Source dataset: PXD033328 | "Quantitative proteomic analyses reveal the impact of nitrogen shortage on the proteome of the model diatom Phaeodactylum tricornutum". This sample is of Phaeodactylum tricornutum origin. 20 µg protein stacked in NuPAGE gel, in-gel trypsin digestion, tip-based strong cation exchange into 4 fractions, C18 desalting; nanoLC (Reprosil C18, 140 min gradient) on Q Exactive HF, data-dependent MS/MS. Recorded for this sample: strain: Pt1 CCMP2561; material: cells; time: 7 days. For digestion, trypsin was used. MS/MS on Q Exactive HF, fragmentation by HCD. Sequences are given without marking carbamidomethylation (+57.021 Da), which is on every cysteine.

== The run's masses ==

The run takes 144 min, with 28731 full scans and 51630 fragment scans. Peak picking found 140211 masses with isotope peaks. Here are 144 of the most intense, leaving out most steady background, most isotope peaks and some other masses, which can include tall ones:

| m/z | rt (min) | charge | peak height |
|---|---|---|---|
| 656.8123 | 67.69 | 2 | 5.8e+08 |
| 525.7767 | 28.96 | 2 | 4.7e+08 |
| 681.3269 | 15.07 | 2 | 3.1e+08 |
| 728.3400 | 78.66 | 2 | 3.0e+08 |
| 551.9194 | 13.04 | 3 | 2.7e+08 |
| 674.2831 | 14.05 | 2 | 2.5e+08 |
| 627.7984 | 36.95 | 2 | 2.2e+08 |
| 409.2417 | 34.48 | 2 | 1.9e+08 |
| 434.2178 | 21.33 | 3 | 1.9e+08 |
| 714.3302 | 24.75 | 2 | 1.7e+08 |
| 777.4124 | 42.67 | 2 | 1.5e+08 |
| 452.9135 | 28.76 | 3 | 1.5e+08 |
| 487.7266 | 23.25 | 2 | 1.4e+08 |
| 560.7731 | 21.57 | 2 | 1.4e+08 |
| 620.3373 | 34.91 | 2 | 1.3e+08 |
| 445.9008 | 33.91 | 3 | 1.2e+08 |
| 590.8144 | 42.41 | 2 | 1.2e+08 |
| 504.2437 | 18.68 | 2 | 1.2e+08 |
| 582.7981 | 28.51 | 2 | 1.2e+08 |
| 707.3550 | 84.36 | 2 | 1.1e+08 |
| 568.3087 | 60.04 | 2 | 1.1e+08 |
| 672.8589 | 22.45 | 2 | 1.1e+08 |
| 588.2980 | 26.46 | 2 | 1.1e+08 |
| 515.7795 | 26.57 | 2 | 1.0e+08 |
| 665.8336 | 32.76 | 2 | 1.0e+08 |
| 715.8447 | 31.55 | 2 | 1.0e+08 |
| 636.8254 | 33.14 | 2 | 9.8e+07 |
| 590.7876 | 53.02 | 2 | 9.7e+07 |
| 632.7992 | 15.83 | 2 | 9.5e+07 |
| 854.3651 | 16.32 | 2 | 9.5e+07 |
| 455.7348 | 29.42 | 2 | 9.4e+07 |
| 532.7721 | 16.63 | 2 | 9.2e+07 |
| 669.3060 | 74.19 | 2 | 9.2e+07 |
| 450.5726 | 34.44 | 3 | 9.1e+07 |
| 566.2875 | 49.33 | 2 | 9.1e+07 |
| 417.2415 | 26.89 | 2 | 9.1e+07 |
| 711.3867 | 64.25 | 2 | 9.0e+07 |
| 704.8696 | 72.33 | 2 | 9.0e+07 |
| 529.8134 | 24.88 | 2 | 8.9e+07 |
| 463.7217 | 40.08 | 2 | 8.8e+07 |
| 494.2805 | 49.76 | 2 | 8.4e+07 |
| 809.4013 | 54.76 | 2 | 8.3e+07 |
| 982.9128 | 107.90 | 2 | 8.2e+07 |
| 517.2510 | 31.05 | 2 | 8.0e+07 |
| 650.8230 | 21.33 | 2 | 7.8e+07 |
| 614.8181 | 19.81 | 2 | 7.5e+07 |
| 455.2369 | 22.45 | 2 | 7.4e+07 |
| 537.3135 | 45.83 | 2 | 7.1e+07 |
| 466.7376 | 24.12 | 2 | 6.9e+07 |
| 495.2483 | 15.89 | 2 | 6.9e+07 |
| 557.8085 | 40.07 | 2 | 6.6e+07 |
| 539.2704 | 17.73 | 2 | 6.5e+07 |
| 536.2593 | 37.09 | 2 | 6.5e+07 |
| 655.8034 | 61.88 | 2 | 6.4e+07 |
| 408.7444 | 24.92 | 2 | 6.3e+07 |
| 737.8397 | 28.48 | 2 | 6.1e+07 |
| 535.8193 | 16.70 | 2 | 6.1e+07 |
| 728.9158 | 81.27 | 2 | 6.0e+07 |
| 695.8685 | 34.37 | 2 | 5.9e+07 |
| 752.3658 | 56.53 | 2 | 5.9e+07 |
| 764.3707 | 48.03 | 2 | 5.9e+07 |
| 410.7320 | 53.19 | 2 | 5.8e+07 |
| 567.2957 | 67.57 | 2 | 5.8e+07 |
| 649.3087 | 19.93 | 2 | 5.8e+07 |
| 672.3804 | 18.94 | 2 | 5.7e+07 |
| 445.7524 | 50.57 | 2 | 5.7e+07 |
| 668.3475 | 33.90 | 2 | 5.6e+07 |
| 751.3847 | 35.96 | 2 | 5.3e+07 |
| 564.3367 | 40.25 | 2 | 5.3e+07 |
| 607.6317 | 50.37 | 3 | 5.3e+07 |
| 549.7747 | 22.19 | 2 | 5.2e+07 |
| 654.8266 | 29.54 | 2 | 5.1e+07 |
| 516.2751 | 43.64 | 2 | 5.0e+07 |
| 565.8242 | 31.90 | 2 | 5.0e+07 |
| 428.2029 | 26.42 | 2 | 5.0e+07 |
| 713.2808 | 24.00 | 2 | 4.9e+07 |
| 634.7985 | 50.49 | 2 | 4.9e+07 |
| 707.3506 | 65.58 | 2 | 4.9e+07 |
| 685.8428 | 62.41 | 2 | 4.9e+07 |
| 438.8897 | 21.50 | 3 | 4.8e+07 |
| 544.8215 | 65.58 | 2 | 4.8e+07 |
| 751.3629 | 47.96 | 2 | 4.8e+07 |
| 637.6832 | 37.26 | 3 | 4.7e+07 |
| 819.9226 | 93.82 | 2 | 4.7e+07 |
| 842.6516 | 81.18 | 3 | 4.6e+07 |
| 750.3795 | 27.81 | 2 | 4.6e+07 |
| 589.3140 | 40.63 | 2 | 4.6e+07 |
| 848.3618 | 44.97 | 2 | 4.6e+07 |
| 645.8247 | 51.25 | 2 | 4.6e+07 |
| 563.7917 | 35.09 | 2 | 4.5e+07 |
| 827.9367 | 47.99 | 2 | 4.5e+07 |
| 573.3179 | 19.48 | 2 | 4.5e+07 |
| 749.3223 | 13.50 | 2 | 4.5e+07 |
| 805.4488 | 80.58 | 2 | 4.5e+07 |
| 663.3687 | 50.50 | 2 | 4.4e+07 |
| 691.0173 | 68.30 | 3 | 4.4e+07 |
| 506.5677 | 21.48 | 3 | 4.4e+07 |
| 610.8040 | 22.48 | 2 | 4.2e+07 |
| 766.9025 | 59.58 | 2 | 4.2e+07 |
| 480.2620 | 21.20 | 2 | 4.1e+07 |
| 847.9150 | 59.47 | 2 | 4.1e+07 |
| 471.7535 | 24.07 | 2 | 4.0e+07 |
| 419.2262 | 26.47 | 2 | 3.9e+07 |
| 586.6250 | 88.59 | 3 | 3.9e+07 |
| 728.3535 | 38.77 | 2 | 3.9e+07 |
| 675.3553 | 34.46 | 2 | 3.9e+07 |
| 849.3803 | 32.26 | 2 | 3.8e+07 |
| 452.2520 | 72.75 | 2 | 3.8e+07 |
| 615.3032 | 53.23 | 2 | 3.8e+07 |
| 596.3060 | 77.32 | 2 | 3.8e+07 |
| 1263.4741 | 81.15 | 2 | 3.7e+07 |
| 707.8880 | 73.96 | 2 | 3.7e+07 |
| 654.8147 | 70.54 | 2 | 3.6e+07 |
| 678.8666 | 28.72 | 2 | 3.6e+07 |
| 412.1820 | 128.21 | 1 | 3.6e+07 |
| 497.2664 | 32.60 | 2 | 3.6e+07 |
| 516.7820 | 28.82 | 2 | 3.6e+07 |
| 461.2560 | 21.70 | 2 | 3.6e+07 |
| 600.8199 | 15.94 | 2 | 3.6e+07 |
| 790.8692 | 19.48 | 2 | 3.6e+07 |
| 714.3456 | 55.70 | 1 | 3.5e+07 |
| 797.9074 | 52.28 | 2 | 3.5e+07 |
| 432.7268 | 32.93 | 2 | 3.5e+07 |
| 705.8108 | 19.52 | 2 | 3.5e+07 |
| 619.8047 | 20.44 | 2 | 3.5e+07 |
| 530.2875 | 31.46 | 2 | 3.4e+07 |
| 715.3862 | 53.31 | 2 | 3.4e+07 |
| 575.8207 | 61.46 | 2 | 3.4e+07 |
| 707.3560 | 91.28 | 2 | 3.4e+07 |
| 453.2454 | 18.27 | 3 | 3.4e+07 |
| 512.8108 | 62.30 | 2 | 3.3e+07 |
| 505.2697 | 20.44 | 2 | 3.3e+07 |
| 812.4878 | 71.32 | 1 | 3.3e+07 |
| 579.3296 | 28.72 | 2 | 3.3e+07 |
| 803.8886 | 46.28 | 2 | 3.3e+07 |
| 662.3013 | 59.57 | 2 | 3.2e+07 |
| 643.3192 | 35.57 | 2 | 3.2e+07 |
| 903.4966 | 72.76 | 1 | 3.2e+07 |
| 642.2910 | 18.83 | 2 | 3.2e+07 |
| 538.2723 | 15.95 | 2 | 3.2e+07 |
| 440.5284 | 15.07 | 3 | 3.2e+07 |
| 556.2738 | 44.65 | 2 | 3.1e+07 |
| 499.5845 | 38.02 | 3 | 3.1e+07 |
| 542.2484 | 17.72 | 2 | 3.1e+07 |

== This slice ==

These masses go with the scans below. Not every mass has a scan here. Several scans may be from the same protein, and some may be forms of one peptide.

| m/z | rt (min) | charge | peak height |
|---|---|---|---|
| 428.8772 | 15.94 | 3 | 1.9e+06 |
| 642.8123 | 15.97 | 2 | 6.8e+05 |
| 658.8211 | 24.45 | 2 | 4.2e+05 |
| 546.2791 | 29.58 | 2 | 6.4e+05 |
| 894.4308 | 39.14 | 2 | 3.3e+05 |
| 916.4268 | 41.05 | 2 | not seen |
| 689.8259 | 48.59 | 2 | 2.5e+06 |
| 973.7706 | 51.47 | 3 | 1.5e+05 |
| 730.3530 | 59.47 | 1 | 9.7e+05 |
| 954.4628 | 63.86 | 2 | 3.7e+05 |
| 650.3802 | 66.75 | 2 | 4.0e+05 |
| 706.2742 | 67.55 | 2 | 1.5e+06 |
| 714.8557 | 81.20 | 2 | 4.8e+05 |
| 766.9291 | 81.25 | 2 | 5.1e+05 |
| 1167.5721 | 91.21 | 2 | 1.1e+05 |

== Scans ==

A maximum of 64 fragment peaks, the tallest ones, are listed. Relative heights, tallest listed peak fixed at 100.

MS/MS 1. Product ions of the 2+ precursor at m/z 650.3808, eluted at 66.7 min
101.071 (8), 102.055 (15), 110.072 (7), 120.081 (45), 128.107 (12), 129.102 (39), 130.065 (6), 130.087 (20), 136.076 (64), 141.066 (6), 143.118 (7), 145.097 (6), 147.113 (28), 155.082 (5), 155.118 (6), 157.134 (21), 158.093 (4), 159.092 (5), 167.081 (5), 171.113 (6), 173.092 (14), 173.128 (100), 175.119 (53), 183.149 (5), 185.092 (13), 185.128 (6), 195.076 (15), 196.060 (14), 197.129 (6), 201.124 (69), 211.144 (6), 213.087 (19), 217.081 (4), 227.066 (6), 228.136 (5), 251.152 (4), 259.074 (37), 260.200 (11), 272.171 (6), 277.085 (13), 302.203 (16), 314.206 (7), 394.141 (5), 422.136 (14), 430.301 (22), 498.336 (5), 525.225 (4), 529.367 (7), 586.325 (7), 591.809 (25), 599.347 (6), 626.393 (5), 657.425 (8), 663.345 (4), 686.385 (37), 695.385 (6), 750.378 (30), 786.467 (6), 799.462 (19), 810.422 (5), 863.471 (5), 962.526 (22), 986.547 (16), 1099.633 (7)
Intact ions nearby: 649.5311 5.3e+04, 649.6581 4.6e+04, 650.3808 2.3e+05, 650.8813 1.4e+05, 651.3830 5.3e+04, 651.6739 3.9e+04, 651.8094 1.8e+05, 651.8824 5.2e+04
Fragment ions:
* 102.055 = Imm-E
* 129.102 = y(1)-H2O
* 130.087 = y(1)-NH3
* 147.113 = y(1)
* 173.128 = a(2)
* 201.124 = b(2)
* 260.200 = y(2)
* 314.206 = b(3)
* 430.301 = y(4)
* 529.367 = y(5)
* 657.425 = y(7)
* 786.467 = y(8)
* 986.547 = y(10)
* 1099.633 = y(11)
Possible peptides:
1. TVLAEEGAVGLLK, probability 0.99
Protein: Uncharacterized protein (PHATRDRAFT_22279, B7G6E4)

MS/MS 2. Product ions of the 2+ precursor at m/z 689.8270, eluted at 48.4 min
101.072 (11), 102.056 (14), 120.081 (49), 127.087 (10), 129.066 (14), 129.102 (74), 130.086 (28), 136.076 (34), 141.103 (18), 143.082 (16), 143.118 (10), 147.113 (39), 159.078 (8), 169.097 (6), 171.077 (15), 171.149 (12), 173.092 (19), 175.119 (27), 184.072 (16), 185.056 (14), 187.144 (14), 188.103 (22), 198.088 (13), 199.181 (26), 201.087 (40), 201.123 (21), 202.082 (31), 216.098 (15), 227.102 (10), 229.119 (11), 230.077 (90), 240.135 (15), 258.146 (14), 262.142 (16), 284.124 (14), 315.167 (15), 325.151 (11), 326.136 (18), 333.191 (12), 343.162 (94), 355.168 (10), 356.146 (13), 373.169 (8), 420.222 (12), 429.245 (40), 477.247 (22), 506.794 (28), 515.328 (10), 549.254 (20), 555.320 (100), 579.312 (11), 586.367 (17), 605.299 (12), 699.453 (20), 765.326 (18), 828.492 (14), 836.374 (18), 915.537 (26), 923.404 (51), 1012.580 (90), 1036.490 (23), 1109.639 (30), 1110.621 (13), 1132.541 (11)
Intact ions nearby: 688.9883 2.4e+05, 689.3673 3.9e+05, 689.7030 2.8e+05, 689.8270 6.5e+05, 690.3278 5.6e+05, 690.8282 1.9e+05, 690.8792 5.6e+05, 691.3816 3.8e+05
Fragment ions:
* 101.072 = Imm-Q
* 129.102 = y(1)-H2O
* 130.086 = y(1)-NH3
* 147.113 = y(1)
* 202.082 = a(2)
* 230.077 = b(2)
* 315.167 = a(3)
* 325.151 = b(3)-H2O
* 326.136 = b(3)-NH3
* 333.191 = y(2)
* 343.162 = b(3)
* 420.222 = y(3)
* 477.247 = y(4)
* 605.299 = y(5)
* 836.374 = y(7)
* 923.404 = y(8)
* 1036.490 = y(9)
* 1132.541 = y(10)-NH3
Possible peptides:
1. NDLLSACQGSWK, probability 0.99
Protein: Uncharacterized protein (PTTT1_LOCUS11382, A0A8J9S2M5)

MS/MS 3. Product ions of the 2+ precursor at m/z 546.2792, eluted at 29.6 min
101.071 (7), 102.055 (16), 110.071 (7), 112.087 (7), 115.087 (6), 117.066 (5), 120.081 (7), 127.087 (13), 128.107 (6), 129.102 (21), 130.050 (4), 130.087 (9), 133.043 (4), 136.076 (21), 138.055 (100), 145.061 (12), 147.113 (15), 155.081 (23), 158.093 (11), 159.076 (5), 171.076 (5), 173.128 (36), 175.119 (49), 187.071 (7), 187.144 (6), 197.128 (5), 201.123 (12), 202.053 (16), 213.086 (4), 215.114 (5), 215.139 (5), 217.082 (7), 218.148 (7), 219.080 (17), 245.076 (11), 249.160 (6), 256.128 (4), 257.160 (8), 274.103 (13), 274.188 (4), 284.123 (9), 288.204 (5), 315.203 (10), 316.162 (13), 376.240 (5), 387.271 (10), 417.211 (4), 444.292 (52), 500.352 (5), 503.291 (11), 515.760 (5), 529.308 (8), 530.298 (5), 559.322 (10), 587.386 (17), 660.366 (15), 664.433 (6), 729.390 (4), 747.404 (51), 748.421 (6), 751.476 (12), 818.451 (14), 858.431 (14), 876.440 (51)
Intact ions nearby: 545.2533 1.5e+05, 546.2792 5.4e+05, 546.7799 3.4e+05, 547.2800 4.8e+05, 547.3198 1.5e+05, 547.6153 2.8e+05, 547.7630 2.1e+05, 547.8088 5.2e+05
Fragment ions:
* 102.055 = Imm-E
* 112.087 = Imm-R-NH3
* 117.066 = a(2)
* 133.043 = Imm-C(cam)
* 145.061 = b(2)
* 158.093 = y(1)-NH3
* 175.119 = y(1)
* 274.103 = b(3)
* 288.204 = y(2)
* 387.271 = y(3)
* 500.352 = y(4)
* 587.386 = y(5)
* 747.404 = y(6)
* 818.451 = y(7)
Possible peptides:
1. SGEACSIVLR, probability 0.99
Protein: CCT-beta (PHATRDRAFT_49114, B7G9J0)

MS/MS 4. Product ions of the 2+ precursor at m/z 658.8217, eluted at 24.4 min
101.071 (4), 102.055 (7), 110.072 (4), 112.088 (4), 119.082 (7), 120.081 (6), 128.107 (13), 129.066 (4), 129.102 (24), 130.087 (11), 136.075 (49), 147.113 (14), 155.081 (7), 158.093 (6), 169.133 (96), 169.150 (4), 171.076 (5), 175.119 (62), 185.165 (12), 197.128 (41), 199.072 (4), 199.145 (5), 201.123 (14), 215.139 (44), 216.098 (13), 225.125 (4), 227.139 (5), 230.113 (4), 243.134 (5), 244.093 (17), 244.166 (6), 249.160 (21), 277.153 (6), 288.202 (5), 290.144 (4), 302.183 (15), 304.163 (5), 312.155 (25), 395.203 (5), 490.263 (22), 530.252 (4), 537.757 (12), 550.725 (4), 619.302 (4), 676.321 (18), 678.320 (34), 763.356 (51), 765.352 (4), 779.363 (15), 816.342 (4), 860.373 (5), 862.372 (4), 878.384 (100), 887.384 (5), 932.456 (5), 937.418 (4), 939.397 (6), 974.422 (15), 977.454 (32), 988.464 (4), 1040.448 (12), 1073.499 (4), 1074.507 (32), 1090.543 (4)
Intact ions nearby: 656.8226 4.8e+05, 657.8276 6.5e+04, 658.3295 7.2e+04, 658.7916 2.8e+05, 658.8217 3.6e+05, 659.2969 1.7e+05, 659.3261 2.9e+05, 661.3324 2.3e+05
Fragment ions:
* 102.055 = a(1)
* 112.088 = Imm-R-NH3
* 158.093 = y(1)-NH3
* 169.133 = PV-CO internal
* 175.119 = y(1)
* 197.128 = PV internal
* 215.139 = a(2)
* 225.125 = b(2)-H2O
* 243.134 = b(2)
* 304.163 = y(2)
* 312.155 = PVD internal
* 490.263 = y(4)
* 537.757 = y(10)^2+
* 619.302 = y(5)
* 676.321 = y(6)
* 763.356 = y(7)
* 860.373 = y(8)-H2O
* 878.384 = y(8)
* 977.454 = y(9)
* 1074.507 = y(10)
Possible peptides:
1. ELPVDSGESVER, probability 0.99
Protein: Transcription elongation factor (PTTT1_LOCUS8334, A0A8J9X1C3)

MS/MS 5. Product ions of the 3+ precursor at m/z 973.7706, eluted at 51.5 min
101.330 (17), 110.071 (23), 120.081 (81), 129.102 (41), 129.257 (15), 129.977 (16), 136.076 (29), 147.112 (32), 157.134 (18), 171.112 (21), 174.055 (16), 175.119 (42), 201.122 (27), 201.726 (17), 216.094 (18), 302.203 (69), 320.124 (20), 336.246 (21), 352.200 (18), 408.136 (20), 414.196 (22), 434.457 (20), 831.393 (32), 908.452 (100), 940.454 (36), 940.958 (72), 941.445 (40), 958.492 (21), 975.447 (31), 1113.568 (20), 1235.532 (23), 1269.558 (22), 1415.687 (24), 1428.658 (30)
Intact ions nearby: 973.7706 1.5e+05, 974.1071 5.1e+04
Fragment ions: -
Possible peptides: no peptide assigned

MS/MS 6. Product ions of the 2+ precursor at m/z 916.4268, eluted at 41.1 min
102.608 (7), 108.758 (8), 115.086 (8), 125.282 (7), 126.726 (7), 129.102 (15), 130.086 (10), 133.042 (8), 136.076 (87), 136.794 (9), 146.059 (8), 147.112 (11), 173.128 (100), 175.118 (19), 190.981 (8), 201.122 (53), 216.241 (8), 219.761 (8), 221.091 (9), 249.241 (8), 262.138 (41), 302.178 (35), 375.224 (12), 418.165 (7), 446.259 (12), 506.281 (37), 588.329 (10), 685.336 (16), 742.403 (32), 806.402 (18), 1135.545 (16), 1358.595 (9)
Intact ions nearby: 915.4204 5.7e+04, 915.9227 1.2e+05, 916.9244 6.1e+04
Fragment ions:
* 129.102 = y(1)-H2O
* 130.086 = y(1)-NH3
* 133.042 = Imm-C(cam)
* 136.076 = Imm-Y
* 147.112 = y(1)
* 173.128 = a(2)
* 201.122 = b(2)
* 221.091 = YG internal
* 262.138 = y(2)
* 375.224 = y(3)
* 446.259 = y(4)
* 588.329 = y(6)
* 742.403 = y(8)-CH4SO
* 806.402 = y(8)
* 1135.545 = y(11)
Possible peptides:
1. TVYGGGCTEVAM[Oxidation]AAAIDK at M+2, probability 0.90
Protein: CCT-beta (PHATRDRAFT_49114, B7G9J0)

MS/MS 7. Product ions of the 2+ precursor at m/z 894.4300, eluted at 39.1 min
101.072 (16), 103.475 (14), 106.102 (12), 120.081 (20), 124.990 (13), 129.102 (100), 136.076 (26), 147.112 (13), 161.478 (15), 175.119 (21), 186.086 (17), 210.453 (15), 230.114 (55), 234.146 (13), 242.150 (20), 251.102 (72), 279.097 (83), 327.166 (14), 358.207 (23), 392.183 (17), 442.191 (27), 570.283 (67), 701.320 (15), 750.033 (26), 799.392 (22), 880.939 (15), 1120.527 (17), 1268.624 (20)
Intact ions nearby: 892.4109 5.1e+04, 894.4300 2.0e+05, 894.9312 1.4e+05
Fragment ions: -
Possible peptides: unknown

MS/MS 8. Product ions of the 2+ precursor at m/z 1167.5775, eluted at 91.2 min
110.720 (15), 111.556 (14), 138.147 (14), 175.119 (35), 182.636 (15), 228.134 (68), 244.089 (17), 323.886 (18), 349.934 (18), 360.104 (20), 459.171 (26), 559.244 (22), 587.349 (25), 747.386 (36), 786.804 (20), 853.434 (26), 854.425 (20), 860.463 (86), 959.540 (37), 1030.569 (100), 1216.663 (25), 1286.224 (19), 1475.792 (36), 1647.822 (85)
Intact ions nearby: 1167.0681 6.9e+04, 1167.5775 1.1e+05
Fragment ions:
* 175.119 = y(1)
* 228.134 = b(2)
* 360.104 = DDE internal
* 459.171 = DDEV internal
* 587.349 = y(5)
* 747.386 = y(6)
* 860.463 = y(7)
* 959.540 = y(8)
* 1030.569 = y(9)
* 1216.663 = y(11)
* 1475.792 = y(14)
* 1647.822 = y(16)
Possible peptides:
1. VQDDEVGDGTTSVAVLCGELLR at M+1, probability 0.90
Protein: CCT-beta (PHATRDRAFT_49114, B7G9J0)

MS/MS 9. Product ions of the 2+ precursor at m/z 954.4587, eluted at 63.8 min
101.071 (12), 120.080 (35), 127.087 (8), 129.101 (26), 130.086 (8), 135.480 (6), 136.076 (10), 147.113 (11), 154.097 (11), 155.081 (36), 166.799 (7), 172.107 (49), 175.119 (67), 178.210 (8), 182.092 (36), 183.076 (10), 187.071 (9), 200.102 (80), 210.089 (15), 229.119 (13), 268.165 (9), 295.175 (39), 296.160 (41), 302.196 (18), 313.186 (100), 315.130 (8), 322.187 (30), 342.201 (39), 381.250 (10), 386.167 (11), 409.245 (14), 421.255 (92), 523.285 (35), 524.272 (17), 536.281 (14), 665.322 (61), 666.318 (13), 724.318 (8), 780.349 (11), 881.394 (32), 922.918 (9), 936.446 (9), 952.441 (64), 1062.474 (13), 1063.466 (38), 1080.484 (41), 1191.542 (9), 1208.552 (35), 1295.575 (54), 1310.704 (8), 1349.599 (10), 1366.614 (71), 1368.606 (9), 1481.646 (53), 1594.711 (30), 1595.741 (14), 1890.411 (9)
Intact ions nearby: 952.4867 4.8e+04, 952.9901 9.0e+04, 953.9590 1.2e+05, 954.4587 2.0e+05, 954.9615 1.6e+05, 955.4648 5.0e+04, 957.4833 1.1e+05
Fragment ions:
* 101.071 = a(1)
* 120.080 = Imm-F
* 172.107 = a(2)
* 175.119 = y(1)
* 182.092 = b(2)-H2O
* 183.076 = b(2)-NH3
* 187.071 = DA internal
* 200.102 = b(2)
* 229.119 = LD internal
* 295.175 = b(3)-H2O
* 296.160 = b(3)-NH3
* 313.186 = b(3)
* 322.187 = y(2)
* 342.201 = LLD internal
* 409.245 = b(4)-NH3
* 421.255 = y(3)
* 523.285 = b(5)-H2O
* 524.272 = b(5)-NH3
* 536.281 = y(4)
* 665.322 = y(5)
* 780.349 = y(6)
* 881.394 = y(7)
* 952.441 = y(8)
* 1062.474 = y(9)-H2O
* 1063.466 = y(9)-NH3
* 1080.484 = y(9)
* 1208.552 = y(10)
* 1295.575 = y(11)
* 1349.599 = y(12)-NH3
* 1366.614 = y(12)
* 1481.646 = y(13)
* 1594.711 = y(14)
Possible peptides:
1. QALLDASQQATDEDVFR at M+1, probability 0.99
Protein: CCT-beta (PHATRDRAFT_49114, B7G9J0)

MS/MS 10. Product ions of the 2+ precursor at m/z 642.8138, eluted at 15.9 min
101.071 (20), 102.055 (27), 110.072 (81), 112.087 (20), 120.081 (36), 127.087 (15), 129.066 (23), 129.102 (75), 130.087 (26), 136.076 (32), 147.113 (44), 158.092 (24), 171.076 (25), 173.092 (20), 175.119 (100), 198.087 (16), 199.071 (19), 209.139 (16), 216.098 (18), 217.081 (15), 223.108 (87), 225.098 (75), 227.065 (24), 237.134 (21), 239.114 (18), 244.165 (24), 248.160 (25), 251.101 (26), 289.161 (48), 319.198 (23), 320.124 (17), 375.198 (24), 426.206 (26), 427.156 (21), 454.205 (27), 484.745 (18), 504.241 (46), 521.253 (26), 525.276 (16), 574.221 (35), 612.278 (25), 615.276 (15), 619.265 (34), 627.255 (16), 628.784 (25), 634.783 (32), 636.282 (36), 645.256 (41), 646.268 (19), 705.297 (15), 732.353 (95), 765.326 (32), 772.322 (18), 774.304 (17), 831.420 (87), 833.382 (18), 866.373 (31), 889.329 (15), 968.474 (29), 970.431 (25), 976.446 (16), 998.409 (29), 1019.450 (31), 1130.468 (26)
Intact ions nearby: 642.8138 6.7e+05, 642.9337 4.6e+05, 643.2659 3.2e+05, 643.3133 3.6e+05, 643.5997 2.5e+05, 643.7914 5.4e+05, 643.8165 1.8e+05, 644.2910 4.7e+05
Fragment ions:
* 101.071 = a(2)
* 102.055 = Imm-E
* 110.072 = Imm-H
* 112.087 = Imm-R-NH3
* 129.066 = b(2)
* 158.092 = y(1)-NH3
* 175.119 = y(1)
* 198.087 = b(3)-H2O
* 216.098 = b(3)
* 375.198 = y(3)
* 426.206 = a(5)
* 454.205 = b(5)
* 484.745 = y(8)^2+
* 504.241 = y(4)
* 619.265 = y(5)
* 732.353 = y(6)
* 831.420 = y(7)
* 968.474 = y(8)
Possible peptides:
1. GASTHVLDEAER, probability 0.99
Protein: CCT-beta (PHATRDRAFT_49114, B7G9J0)
Probable second peptide in the scan: SHSDFAEDTATEDSDATK, 3+, precursor 642.93. Ions: y(1) 147.113, b(2) 225.098, y(2) 248.160, y(3) 319.198, b(4) 427.156, y(5) 521.253, y(6) 636.282, y(7) 765.326, b(7) 774.304, y(8) 866.373, b(8) 889.329

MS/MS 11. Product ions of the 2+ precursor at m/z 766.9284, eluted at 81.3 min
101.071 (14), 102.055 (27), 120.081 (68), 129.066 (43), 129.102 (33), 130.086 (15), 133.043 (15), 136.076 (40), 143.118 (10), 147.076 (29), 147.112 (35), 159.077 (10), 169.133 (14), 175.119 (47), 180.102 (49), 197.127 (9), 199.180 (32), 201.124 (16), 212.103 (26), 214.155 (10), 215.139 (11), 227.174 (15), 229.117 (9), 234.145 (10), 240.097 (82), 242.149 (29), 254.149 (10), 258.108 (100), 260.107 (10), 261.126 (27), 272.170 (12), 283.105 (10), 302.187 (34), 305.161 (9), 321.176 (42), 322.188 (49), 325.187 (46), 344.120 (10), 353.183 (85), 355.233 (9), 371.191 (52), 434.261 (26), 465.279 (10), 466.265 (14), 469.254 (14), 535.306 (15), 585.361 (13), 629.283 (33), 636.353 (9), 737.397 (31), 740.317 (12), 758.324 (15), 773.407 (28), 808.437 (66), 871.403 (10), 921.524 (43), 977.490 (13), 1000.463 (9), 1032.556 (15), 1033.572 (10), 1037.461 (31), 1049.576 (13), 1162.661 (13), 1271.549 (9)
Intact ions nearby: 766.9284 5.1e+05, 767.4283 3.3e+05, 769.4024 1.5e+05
Fragment ions:
* 101.071 = Imm-Q
* 102.055 = a(1)
* 129.102 = y(1)-H2O
* 130.086 = y(1)-NH3
* 147.112 = y(1)
* 197.127 = TL-H2O internal
* 199.180 = LL-CO internal
* 201.124 = LS internal
* 214.155 = QL-CO internal
* 215.139 = TL internal
* 227.174 = LL internal
* 234.145 = y(2)
* 240.097 = b(2)-H2O
* 242.149 = QL internal
* 258.108 = b(2)
* 321.176 = y(3)
* 353.183 = b(3)-H2O
* 355.233 = QLL internal
* 371.191 = b(3)
* 434.261 = y(4)
* 466.265 = b(4)-H2O
* 535.306 = y(5)
* 636.353 = y(6)
* 737.397 = y(7)
* 808.437 = y(8)
* 921.524 = y(9)
* 1032.556 = y(10)-NH3
* 1049.576 = y(10)
* 1162.661 = y(11)
Possible peptides:
1. EQLLQIATTTLSSK, probability 0.99
Protein: CCT-beta (PHATRDRAFT_49114, B7G9J0)

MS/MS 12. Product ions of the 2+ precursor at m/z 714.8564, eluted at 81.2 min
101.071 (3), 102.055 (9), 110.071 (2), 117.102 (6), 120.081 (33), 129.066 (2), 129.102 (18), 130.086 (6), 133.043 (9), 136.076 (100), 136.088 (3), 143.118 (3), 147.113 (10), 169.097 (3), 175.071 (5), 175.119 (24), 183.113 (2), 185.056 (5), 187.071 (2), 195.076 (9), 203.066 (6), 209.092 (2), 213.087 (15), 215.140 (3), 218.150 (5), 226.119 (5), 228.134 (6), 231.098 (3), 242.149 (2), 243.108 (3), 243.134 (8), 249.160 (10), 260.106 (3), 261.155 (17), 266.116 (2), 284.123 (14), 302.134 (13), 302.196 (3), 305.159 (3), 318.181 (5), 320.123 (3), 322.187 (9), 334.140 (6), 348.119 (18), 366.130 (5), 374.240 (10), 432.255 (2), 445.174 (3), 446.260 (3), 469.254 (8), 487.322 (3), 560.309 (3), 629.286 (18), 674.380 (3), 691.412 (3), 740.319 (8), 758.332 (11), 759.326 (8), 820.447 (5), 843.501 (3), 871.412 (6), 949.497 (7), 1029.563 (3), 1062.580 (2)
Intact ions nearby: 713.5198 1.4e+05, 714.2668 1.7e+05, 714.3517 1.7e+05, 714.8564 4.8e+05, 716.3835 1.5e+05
Fragment ions:
* 102.055 = Imm-E
* 120.081 = Imm-F
* 129.102 = y(1)-H2O
* 130.086 = y(1)-NH3
* 136.076 = Imm-Y
* 147.113 = y(1)
* 175.071 = a(2)
* 185.056 = b(2)-H2O
* 187.071 = EG internal
* 203.066 = b(2)
* 215.140 = LE-CO internal
* 228.134 = LN internal
* 243.134 = LE internal
* 261.155 = y(2)
* 318.181 = GFL internal
* 334.140 = EGF internal
* 348.119 = b(3)-H2O
* 366.130 = b(3)
* 374.240 = y(3)
* 487.322 = y(4)
* 674.380 = y(6)-NH3
* 691.412 = y(6)
* 820.447 = y(7)
* 949.497 = y(8)
* 1062.580 = y(9)
Possible peptides:
1. DSYLEEGFLLNK at M+1, probability 0.99
Protein: CCT-beta (PHATRDRAFT_49114, B7G9J0)

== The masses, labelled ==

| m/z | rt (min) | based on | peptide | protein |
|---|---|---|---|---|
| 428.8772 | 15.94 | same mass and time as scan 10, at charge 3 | GASTHVLDEAER | CCT-beta (B7G9J0) |
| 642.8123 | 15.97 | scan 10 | GASTHVLDEAER | CCT-beta (B7G9J0) |
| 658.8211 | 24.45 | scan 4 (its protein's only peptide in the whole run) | ELPVDSGESVER | Transcription elongation factor (A0A8J9X1C3) (rests on one peptide) |
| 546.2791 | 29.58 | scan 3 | SGEACSIVLR | CCT-beta (B7G9J0) |
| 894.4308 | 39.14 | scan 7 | no label | - |
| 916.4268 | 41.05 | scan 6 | TVYGGGCTEVAM[Oxidation]AAAIDK at M+2 | CCT-beta (B7G9J0) |
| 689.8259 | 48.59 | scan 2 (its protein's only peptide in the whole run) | NDLLSACQGSWK | Uncharacterized protein (A0A8J9S2M5) (rests on one peptide) |
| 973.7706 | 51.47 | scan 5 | no label | - |
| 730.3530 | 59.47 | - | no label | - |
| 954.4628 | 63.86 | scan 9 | QALLDASQQATDEDVFR at M+1 | CCT-beta (B7G9J0) |
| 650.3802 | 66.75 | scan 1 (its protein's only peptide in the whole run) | TVLAEEGAVGLLK | Uncharacterized protein (B7G6E4) (rests on one peptide) |
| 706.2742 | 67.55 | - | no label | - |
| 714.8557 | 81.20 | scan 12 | DSYLEEGFLLNK at M+1 | CCT-beta (B7G9J0) |
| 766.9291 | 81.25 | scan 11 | EQLLQIATTTLSSK | CCT-beta (B7G9J0) |
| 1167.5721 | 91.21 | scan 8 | VQDDEVGDGTTSVAVLCGELLR at M+1 | CCT-beta (B7G9J0) |

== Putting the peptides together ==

- Scans 3, 6, 8, 9, 10, 11 and 12: 7 peptides of CCT-beta (PHATRDRAFT_49114, B7G9J0). These scans cover residues 85-106, 134-164, 205-216, 361-382 and 400-417 of its 527 residues.